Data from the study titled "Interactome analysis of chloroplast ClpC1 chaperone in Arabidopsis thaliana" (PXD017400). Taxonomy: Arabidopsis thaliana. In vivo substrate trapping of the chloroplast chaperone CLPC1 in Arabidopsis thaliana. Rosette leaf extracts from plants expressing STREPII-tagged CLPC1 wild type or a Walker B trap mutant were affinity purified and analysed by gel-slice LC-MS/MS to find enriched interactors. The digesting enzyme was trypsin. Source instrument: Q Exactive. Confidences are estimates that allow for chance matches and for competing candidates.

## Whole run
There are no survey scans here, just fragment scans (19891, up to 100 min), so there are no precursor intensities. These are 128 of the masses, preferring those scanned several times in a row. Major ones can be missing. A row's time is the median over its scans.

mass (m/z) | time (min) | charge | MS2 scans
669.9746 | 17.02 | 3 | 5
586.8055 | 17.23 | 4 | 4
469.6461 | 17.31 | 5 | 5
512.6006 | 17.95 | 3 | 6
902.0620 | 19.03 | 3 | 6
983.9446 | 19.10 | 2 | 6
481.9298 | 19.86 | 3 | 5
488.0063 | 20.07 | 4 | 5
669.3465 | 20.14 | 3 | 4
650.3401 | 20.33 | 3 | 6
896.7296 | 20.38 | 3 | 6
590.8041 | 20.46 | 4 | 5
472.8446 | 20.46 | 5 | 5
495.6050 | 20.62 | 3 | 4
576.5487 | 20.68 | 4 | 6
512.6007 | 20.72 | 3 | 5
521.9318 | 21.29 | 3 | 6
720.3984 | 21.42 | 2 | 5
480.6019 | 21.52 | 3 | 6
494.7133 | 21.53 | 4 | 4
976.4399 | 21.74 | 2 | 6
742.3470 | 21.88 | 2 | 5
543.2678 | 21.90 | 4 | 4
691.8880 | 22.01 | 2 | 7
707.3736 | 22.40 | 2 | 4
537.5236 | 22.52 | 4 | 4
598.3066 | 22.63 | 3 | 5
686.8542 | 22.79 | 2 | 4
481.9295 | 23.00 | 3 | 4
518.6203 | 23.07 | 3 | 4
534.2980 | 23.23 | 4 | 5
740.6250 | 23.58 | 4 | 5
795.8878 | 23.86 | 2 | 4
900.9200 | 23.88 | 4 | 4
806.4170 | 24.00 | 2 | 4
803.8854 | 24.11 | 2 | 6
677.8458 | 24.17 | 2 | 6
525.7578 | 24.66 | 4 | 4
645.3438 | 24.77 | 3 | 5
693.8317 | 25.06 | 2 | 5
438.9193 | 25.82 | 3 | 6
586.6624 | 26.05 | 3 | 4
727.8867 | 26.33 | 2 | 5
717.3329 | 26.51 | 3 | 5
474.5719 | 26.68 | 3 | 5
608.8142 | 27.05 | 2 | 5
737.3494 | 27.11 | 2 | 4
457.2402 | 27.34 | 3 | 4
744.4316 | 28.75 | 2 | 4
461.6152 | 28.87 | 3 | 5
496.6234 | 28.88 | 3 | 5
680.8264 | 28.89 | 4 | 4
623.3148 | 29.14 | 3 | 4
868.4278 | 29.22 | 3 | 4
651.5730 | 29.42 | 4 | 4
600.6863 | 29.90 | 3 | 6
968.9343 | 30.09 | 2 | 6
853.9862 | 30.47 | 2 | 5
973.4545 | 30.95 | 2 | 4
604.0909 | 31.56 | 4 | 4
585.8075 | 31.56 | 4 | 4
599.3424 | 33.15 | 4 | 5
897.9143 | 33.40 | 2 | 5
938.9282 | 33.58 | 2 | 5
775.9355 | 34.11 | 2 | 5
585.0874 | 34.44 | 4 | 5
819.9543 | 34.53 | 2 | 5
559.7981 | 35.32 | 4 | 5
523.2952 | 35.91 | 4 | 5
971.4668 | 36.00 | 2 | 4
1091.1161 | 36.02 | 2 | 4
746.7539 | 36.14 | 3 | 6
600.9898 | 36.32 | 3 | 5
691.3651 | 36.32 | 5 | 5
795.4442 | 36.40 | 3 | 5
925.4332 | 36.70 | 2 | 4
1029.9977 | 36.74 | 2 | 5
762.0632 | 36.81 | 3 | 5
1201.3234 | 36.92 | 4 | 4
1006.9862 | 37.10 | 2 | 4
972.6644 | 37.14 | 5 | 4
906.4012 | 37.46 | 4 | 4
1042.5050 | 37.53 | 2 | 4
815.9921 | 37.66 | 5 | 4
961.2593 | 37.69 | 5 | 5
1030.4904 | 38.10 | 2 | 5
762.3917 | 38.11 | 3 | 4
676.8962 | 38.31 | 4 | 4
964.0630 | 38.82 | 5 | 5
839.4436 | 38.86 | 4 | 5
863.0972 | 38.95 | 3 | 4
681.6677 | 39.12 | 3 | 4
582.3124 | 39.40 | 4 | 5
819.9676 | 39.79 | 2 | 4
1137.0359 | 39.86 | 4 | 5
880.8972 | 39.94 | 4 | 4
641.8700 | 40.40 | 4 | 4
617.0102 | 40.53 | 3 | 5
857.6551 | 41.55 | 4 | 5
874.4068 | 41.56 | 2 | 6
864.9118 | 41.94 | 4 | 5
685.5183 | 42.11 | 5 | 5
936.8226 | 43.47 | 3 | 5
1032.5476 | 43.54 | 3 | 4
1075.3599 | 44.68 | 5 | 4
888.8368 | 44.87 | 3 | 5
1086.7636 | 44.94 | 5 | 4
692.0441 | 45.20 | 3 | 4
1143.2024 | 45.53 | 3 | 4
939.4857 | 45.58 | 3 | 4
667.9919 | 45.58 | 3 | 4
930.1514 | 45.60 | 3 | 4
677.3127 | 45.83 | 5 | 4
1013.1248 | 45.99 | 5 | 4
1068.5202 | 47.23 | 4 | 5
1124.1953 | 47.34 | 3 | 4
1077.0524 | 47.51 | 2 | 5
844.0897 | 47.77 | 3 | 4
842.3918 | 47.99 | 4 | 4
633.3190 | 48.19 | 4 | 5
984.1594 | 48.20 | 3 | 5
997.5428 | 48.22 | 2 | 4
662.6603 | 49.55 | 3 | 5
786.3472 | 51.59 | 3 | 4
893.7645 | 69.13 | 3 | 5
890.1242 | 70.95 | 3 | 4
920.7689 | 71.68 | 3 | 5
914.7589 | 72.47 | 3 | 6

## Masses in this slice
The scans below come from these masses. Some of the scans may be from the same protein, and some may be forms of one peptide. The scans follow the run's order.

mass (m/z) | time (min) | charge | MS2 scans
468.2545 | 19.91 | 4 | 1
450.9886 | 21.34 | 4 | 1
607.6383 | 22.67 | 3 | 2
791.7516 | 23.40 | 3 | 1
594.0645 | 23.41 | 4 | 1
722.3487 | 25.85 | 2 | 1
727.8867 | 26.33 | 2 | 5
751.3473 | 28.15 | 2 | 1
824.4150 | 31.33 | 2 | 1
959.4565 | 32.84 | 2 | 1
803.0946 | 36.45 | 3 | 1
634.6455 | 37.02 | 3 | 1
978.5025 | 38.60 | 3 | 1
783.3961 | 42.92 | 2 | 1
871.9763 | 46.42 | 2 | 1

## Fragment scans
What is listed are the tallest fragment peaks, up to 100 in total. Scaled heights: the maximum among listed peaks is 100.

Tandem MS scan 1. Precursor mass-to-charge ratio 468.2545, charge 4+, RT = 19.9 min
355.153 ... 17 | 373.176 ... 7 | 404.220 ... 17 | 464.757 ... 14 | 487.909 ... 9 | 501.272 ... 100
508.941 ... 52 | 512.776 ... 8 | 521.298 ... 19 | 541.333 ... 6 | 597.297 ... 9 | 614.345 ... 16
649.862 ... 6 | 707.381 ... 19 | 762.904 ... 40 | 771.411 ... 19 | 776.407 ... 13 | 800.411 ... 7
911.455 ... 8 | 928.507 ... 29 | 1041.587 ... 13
Proposed peptides:
1. NTIQDEKIGEKLPAADK: confident, 99%
Protein: Heat shock 70 kDa protein 1 (HSP70-1, P22953)
Explained peaks:
404.220: y4
464.757: y9(2+)
501.272: y5
521.298: y10(2+)
614.345: y6
649.862: y12(2+)
707.381: y13(2+)
762.904: y14-NH3(2+)
771.411: y14(2+)
928.507: y9
1041.587: y10

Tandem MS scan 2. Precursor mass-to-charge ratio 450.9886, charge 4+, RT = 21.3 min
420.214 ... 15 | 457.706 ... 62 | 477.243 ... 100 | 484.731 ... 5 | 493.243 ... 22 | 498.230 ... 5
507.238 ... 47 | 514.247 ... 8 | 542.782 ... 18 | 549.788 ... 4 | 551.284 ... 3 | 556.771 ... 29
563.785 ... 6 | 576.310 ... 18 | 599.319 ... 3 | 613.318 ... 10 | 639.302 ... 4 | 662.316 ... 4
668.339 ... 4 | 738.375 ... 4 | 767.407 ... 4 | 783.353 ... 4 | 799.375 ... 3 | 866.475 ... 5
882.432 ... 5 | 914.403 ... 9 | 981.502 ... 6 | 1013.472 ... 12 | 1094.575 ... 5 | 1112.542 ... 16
Proposed peptides:
1. MDKSTVHDVVLVGGSTR: confident, 99%
Protein: Heat shock 70 kDa protein 1 (HSP70-1, P22953)
Explained peaks:
420.214: y4
457.706: b8(2+)
477.243: y5
498.230: b9-H2O(2+)
507.238: b9(2+)
556.771: b10(2+)
576.310: y6
613.318: b11(2+)
662.316: b6
799.375: b7
914.403: b8
1013.472: b9
1112.542: b10

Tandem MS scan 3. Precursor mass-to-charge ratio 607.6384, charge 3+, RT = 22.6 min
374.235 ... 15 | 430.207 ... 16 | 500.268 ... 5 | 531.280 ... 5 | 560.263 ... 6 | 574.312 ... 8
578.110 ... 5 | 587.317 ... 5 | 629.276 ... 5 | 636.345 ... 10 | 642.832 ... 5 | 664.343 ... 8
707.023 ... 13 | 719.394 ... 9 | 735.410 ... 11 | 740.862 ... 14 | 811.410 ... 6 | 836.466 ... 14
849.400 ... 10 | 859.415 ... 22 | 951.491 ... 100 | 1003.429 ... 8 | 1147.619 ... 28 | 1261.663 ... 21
Proposed peptides:
1. NQVAM[Oxidation]NPVN[Deamidated]TVFDAKR: fairly confident, 90%
Protein: Heat shock 70 kDa protein 1 (HSP70-1, P22953) (or a close relative)
Explained peaks:
574.312: y10(2+)
636.345: y5
735.410: y6
836.466: y7
951.491: y8
1147.619: y10
1261.663: y11

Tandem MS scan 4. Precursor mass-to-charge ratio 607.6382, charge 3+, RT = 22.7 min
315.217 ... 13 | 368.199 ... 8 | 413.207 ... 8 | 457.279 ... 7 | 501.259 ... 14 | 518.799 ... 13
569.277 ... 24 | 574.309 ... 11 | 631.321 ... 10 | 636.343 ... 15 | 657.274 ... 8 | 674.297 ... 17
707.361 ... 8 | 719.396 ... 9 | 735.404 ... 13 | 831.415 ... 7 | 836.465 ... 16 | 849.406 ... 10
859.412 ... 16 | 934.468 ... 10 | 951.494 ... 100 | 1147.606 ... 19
Same precursor as scan 3 and at about the same time. The peaks in common include that scan's y5, y6, y7, y8, y10 and y10(2+).
Proposed peptides:
1. NQVAM[Oxidation]NPVN[Deamidated]TVFDAKR: fairly confident, 90%
Protein: Heat shock 70 kDa protein 1 (HSP70-1, P22953) (or a close relative)
Explained peaks:
413.207: b4
574.309: y10(2+)
631.321: y11(2+)
636.343: y5
657.274: b6-NH3
674.297: b6
735.404: y6
836.465: y7
934.468: y8-NH3
951.494: y8
1147.606: y10

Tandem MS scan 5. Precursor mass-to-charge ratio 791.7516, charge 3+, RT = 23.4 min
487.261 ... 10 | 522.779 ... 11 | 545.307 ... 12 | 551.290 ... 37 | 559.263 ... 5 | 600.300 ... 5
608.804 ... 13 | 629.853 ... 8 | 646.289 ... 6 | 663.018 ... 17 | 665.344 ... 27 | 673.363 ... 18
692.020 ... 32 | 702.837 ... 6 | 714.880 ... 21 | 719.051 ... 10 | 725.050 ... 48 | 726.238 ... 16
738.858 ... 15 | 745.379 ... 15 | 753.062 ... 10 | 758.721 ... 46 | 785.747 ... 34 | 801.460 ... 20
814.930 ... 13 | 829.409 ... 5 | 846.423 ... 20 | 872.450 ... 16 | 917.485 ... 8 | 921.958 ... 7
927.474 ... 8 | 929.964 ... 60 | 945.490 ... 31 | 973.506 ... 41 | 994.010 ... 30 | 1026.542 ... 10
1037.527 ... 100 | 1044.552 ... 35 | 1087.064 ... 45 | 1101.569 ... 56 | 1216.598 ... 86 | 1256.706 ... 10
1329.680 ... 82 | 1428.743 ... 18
Proposed peptides:
1. VTVSKDDTVVLDGAGDKQAIGER: confident, 99%
Protein: Chaperonin CPN60-like 1, mitochondrial (At2g33210, Q8L7B5)
Explained peaks:
487.261: y9(2+)
522.779: b10(2+)
545.307: y5
551.290: y11(2+)
608.804: y12(2+)
665.344: b13(2+)
673.363: y6
692.020: y20(3+)
714.880: y14(2+)
745.379: b7
758.721: y22(3+)
785.747: p-H2O(3+)
801.460: y7
814.930: y16(2+)
829.409: b8-NH3
846.423: b8
872.450: y17(2+)
927.474: b9-H2O
929.964: y18(2+)
945.490: b9
973.506: y9
994.010: y19(2+)
1026.542: b10-H2O
1037.527: y20(2+)
1044.552: b10
1087.064: y21(2+)
1101.569: y11
1216.598: y12
1329.680: b13
1428.743: y14

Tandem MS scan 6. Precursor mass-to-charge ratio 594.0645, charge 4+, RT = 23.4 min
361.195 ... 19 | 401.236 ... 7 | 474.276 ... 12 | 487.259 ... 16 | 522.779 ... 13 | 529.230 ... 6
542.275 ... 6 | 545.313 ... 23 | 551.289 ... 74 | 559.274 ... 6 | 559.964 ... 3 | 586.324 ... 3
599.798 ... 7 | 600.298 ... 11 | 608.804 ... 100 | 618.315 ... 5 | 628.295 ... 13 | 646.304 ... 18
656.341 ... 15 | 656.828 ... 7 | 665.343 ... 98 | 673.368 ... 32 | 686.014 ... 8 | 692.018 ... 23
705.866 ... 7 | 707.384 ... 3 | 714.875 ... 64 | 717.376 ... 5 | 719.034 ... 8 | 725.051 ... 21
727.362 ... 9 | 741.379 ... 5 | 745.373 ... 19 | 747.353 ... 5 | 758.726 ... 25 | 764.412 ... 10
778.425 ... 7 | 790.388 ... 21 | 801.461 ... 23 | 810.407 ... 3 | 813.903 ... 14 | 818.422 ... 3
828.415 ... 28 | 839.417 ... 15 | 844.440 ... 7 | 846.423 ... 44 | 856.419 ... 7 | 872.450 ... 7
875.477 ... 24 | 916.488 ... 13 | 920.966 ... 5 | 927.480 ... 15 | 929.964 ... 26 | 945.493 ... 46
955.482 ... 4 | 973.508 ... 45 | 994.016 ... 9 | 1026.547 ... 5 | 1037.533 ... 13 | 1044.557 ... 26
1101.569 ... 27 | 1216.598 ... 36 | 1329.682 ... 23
The same neutral mass as scan 5, at another charge and at about the same time. Recurring here: scan 5's y12(2+), y14(2+), y17(2+), y18(2+), y19(2+), y20(2+), y20(3+) and y22(3+).
Proposed peptides:
1. VTVSKDDTVVLDGAGDKQAIGER: confident, 99%
Protein: Chaperonin CPN60-like 1, mitochondrial (At2g33210, Q8L7B5)
Explained peaks:
401.236: y7(2+)
474.276: y4
487.259: y9(2+)
522.779: b10(2+)
542.275: y11-H2O(2+)
545.313: y5
551.289: y11(2+)
599.798: y12-H2O(2+)
600.298: y12-NH3(2+)
608.804: y12(2+)
656.341: y6-NH3
656.828: b13-NH3(2+)
665.343: b13(2+)
673.368: y6
692.018: y20(3+)
705.866: y14-H2O(2+)
714.875: y14(2+)
717.376: a7
725.051: y21(3+)
727.362: b7-H2O
745.373: b7
758.726: y22(3+)
764.412: y15(2+)
801.461: y7
828.415: b8-H2O
846.423: b8
872.450: y17(2+)
916.488: y8
920.966: y18-H2O(2+)
927.480: b9-H2O
929.964: y18(2+)
945.493: b9
955.482: y9-H2O
973.508: y9
994.016: y19(2+)
1026.547: b10-H2O
1037.533: y20(2+)
1044.557: b10
1101.569: y11
1216.598: y12
1329.682: b13

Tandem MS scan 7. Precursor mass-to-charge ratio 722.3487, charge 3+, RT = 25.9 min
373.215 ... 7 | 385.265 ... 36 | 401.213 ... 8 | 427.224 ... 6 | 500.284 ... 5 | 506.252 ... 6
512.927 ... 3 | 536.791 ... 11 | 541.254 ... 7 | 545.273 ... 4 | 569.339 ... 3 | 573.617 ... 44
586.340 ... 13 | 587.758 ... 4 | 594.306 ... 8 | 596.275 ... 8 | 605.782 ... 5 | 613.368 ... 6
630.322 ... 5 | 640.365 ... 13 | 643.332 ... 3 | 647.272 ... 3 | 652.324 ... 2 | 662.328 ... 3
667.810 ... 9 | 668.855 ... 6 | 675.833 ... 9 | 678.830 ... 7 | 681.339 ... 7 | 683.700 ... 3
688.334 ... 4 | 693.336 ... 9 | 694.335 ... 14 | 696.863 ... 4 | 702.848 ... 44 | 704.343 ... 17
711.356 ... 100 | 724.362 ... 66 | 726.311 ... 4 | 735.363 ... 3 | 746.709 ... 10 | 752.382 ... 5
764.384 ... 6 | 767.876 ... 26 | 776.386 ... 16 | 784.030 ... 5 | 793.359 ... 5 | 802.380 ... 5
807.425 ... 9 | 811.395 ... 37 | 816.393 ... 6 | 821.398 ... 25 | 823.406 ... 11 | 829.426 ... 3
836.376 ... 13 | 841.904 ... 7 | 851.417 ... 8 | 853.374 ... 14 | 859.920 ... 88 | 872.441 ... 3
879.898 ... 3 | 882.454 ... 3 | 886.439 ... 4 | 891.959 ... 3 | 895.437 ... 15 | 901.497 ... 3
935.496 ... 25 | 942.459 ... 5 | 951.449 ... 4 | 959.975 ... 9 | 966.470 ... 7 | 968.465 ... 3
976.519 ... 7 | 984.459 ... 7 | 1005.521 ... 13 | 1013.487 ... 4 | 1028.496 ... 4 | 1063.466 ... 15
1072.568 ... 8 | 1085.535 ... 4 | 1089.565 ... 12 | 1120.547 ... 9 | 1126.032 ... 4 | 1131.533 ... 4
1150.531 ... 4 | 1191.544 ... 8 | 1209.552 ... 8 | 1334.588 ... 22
Proposed peptides: unassigned

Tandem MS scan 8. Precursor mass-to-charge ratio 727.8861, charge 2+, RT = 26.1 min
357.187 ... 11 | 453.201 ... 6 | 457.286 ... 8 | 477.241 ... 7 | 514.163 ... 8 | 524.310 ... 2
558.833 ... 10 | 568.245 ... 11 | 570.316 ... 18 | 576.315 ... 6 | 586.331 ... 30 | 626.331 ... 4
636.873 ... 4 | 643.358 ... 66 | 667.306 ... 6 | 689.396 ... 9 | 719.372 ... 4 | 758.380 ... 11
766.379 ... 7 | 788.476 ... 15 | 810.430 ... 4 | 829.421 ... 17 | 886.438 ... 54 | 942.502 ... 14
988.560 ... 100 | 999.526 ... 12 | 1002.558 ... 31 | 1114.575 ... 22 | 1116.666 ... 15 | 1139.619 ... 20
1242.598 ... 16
Proposed peptides:
1. S[Formyl]TVHDVVLVGGSTR: tentative, 40%
2. ST[Formyl]VHDVVLVGGSTR: doubtful, 25%
3. [Formyl]-STVHDVVLVGGSTR: doubtful, 20%
Protein: Heat shock 70 kDa protein 1 (HSP70-1, P22953)
Explained peaks, assuming the first:
453.201: b4
477.241: y5
568.245: b5
570.316: y11(2+)
576.315: y6
667.306: b6
689.396: y7
719.372: p-NH3(2+)
766.379: b7
788.476: y8
1002.558: y10
1139.619: y11

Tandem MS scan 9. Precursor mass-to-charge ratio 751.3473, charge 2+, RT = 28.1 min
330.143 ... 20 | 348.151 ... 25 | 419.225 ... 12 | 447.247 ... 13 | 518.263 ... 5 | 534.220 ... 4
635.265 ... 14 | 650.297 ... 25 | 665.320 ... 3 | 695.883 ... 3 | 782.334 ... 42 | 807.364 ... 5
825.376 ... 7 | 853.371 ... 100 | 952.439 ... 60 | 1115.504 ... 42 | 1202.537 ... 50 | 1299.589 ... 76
Proposed peptides:
1. TTPSYVAFTDS[Formyl]ER: leaning, 65%
2. TTPSYVAFT[Formyl]DSER: doubtful, 20%
Protein: Heat shock 70 kDa protein 1 (HSP70-1, P22953) (or a close relative)
Explained peaks, assuming the first:
518.263: int(PSYVA)
534.220: y4
635.265: y5
650.297: y11(2+)
782.334: y6
853.371: y7
952.439: y8
1115.504: y9
1202.537: y10
1299.589: y11

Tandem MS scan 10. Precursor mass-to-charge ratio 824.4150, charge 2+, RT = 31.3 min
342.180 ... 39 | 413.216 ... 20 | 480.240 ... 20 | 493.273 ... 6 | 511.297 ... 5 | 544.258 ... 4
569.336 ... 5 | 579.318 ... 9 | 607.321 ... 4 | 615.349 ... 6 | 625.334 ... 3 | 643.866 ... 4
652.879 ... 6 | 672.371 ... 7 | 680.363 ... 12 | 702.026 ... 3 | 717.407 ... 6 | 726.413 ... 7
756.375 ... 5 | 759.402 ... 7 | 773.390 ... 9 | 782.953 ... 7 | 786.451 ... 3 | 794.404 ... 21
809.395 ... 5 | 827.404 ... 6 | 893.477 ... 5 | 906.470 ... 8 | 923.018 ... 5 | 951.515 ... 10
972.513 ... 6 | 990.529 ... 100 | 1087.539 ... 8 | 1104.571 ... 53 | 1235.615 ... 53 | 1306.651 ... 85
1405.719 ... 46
Proposed peptides:
1. NQVAMNPVNTVFDAK: confident, 99%
Protein: Heat shock 70 kDa protein 1 (HSP70-1, P22953) (or a close relative)
Explained peaks:
342.180: b3
413.216: b4
544.258: b5
579.318: y5
680.363: y6
794.404: y7
893.477: y8
972.513: y9-H2O
990.529: y9
1087.539: y10-NH3
1104.571: y10
1235.615: y11
1306.651: y12
1405.719: y13

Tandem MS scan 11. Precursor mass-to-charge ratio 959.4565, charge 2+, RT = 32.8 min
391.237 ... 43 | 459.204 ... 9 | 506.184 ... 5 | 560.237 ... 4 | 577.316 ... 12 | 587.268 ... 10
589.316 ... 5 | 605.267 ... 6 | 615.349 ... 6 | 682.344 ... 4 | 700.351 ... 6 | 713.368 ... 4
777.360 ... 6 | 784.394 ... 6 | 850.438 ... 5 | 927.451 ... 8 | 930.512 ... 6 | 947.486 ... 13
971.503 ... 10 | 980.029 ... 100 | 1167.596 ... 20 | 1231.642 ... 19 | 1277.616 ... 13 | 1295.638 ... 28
Proposed peptides:
1. FSDSSVQSDM[Oxidation]KLWPFK: fairly confident, 90%
Protein: Heat shock 70 kDa protein 1 (HSP70-1, P22953)
Explained peaks:
391.237: y3
506.184: b5-H2O
577.316: y4
605.267: b6-H2O
927.451: p-CH4SO(2+)
1167.596: y9
1231.642: y10-CH4SO
1277.616: y10-H2O
1295.638: y10

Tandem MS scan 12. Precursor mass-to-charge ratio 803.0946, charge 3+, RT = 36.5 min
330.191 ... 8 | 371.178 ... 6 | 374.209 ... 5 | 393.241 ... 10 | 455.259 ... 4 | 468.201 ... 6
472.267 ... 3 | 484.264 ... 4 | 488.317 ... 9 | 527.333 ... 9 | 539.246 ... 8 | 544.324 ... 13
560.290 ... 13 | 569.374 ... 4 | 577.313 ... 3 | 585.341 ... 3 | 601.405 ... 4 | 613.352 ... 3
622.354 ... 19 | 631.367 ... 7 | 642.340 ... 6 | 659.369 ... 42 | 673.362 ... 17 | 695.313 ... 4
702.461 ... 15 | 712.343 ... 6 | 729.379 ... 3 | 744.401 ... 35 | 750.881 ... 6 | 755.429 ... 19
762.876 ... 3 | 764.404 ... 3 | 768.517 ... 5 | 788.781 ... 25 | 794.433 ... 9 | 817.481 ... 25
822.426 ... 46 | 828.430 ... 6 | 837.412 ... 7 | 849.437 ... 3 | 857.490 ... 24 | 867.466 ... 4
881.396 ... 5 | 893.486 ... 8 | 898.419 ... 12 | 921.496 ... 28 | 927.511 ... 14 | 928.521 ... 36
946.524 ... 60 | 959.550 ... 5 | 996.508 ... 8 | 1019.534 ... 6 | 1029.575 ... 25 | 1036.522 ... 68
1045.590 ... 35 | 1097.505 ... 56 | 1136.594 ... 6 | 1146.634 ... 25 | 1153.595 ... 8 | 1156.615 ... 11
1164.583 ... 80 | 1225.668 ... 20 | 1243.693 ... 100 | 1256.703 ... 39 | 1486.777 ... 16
Proposed peptides:
1. RFQQVYVDQPTVEDTISILR: confident, 99%
Protein: Chaperone protein ClpB3, chloroplastic (CLPB3, Q9LF37)
Explained peaks:
488.317: y4
560.290: b4
601.405: y5
622.354: y11(2+)
631.367: a5
642.340: b5-NH3
659.369: b5
702.461: y6
794.433: a6
817.481: y7
822.426: b6
921.496: b7
928.521: y8-H2O
946.524: y8
1036.522: b8
1045.590: y9
1136.594: a9
1146.634: y10
1164.583: b9
1225.668: y11-H2O
1243.693: y11
1486.777: y13

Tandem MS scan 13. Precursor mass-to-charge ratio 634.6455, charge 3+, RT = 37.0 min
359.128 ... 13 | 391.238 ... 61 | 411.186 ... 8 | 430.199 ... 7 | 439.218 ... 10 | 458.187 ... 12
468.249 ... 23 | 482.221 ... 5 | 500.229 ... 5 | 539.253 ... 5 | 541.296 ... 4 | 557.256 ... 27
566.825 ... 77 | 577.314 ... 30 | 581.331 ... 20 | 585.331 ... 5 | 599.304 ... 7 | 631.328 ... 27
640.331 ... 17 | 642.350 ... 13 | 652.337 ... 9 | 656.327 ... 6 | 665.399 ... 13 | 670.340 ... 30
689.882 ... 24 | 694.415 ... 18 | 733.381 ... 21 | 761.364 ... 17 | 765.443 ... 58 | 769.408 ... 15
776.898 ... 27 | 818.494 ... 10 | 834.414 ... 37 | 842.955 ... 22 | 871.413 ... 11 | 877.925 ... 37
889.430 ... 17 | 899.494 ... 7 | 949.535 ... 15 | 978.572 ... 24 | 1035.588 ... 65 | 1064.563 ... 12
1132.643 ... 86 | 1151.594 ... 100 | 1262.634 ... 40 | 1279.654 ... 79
Against scan 11, this peptide measures about 15.98 Da lighter. The peaks in common include scan 11's y3 and y4. Moved by the same mass: that scan's y9 to 1151.594, y10 to 1279.654.
Proposed peptides:
1. FSDSSVQSDMKLWPFK: confident, 99%
Protein: Heat shock 70 kDa protein 1 (HSP70-1, P22953)
Explained peaks:
391.238: y3
577.314: y4
631.328: y10-H2O(2+)
640.331: y10(2+)
733.381: y12(2+)
776.898: y13(2+)
818.494: y6
834.414: y14(2+)
877.925: y15(2+)
949.535: y7
1064.563: y8
1151.594: y9
1262.634: y10-NH3
1279.654: y10

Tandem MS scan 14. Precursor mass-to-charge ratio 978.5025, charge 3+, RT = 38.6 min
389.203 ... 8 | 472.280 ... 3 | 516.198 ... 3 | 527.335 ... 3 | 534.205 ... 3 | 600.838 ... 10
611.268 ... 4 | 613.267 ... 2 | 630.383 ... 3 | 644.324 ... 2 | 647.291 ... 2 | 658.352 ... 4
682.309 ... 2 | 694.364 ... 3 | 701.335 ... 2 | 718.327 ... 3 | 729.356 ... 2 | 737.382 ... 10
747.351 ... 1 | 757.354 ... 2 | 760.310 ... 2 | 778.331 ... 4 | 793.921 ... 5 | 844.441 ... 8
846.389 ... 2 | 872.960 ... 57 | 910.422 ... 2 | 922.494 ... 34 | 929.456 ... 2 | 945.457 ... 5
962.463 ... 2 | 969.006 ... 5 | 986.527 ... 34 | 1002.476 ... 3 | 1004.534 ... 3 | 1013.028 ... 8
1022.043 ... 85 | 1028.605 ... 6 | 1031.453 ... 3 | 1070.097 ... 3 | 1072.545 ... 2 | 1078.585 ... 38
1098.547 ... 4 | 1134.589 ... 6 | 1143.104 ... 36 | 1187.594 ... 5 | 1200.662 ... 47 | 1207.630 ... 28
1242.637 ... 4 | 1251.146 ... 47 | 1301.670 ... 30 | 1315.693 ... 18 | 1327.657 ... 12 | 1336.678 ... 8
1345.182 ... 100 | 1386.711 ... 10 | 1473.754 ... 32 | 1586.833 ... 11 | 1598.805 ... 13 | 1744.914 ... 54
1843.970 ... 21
Proposed peptides:
1. MISTSEEIAQVGTISAN[Deamidated]GDREIGELIAK: confident, 99%
Protein: Chaperonin CPN60-like 1, mitochondrial (At2g33210, Q8L7B5)
Explained peaks:
389.203: int(ISTS)
600.838: y11(2+)
630.383: y6
658.352: y12(2+)
737.382: y14(2+)
760.310: b7-H2O
778.331: b7
793.921: y15(2+)
844.441: y16(2+)
872.960: y17(2+)
922.494: y18(2+)
962.463: b9
986.527: y19(2+)
1013.028: y20-H2O(2+)
1022.043: y20(2+)
1028.605: y9
1078.585: y21(2+)
1134.589: y22-NH3(2+)
1143.104: y22(2+)
1200.662: y11
1207.630: y23(2+)
1242.637: y24-NH3(2+)
1251.146: y24(2+)
1301.670: y25(2+)
1315.693: y12
1336.678: y26-NH3(2+)
1345.182: y26(2+)
1386.711: y13
1473.754: y14
1586.833: y15
1744.914: y17
1843.970: y18

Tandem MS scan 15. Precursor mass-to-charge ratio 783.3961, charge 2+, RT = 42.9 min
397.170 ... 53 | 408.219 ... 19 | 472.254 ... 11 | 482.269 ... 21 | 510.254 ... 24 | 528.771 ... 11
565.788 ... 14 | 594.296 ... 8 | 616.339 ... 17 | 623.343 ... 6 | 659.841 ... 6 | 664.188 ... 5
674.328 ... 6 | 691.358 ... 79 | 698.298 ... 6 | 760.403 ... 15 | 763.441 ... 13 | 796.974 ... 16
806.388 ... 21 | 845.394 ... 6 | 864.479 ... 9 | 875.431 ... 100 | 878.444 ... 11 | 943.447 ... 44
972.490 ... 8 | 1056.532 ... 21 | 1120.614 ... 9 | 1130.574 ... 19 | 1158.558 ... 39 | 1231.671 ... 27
Proposed peptides:
1. [Gln->pyro-Glu]-QGLDILHDPWFNK: confident, 99%
Protein: NAD-dependent malic enzyme 1, mitochondrial (NAD-ME1, Q9SIU0)
Explained peaks:
397.170: b4
510.254: b5
528.771: y8(2+)
623.343: b6
674.328: y5-NH3
691.358: y5
760.403: b7
806.388: y6
875.431: b8
943.447: y7
972.490: b9
1056.532: y8
1130.574: a10
1158.558: b10

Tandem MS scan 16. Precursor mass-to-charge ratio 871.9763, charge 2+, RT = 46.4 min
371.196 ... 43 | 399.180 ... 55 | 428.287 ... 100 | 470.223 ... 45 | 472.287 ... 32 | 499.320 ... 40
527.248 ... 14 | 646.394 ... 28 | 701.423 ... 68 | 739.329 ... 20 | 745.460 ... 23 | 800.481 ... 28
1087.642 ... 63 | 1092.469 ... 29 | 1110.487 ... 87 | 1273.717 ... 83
Proposed peptides:
1. [Gln->pyro-Glu]-QSSIAGETLQVFAPLAK: confident, 99%
Protein: Putative GTP diphosphokinase RSH1, chloroplastic (RSH1, F4JHA2)
Explained peaks:
399.180: b4
428.287: y4
470.223: b5
499.320: y5
527.248: b6
646.394: y6
739.329: b8-H2O
745.460: y7
1087.642: y10
1273.717: y12

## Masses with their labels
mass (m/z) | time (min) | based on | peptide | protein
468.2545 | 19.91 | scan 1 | NTIQDEKIGEKLPAADK | HSP70-1
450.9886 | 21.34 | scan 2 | MDKSTVHDVVLVGGSTR | HSP70-1
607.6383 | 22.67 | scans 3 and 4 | NQVAM[Oxidation]NPVN[Deamidated]TVFDAKR | HSP70-1 (or a close relative)
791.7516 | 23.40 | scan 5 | VTVSKDDTVVLDGAGDKQAIGER | At2g33210
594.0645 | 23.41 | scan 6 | VTVSKDDTVVLDGAGDKQAIGER | At2g33210
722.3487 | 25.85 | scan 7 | unknown | -
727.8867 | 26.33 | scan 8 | S[Formyl]TVHDVVLVGGSTR (site uncertain) | HSP70-1
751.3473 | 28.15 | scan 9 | TTPSYVAFTDS[Formyl]ER (site uncertain) | HSP70-1 (or a close relative)
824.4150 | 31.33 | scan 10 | NQVAMNPVNTVFDAK | HSP70-1 (or a close relative)
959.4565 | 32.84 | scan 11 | FSDSSVQSDM[Oxidation]KLWPFK | HSP70-1
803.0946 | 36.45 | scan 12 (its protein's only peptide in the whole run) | RFQQVYVDQPTVEDTISILR | CLPB3 (rests on one peptide)
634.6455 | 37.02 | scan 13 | FSDSSVQSDMKLWPFK | HSP70-1
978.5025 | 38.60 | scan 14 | MISTSEEIAQVGTISAN[Deamidated]GDREIGELIAK | At2g33210
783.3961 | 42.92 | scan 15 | [Gln->pyro-Glu]-QGLDILHDPWFNK | NAD-ME1
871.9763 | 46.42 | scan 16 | [Gln->pyro-Glu]-QSSIAGETLQVFAPLAK | RSH1

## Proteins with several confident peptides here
- Scans 1, 2, 3, 4, 8, 9, 10, 11 and 13: 7 peptides of Heat shock 70 kDa protein 1 (HSP70-1, P22953). These scans cover residues 40-52, 60-75, 81-96, 332-348 and 557-573 of its 651 residues. 3 of the peptides could also come from a close relative.
- Scans 5, 6 and 14: 2 peptides of Chaperonin CPN60-like 1, mitochondrial (At2g33210, Q8L7B5). These scans cover residues 168-195 and 354-376 of its 585 residues.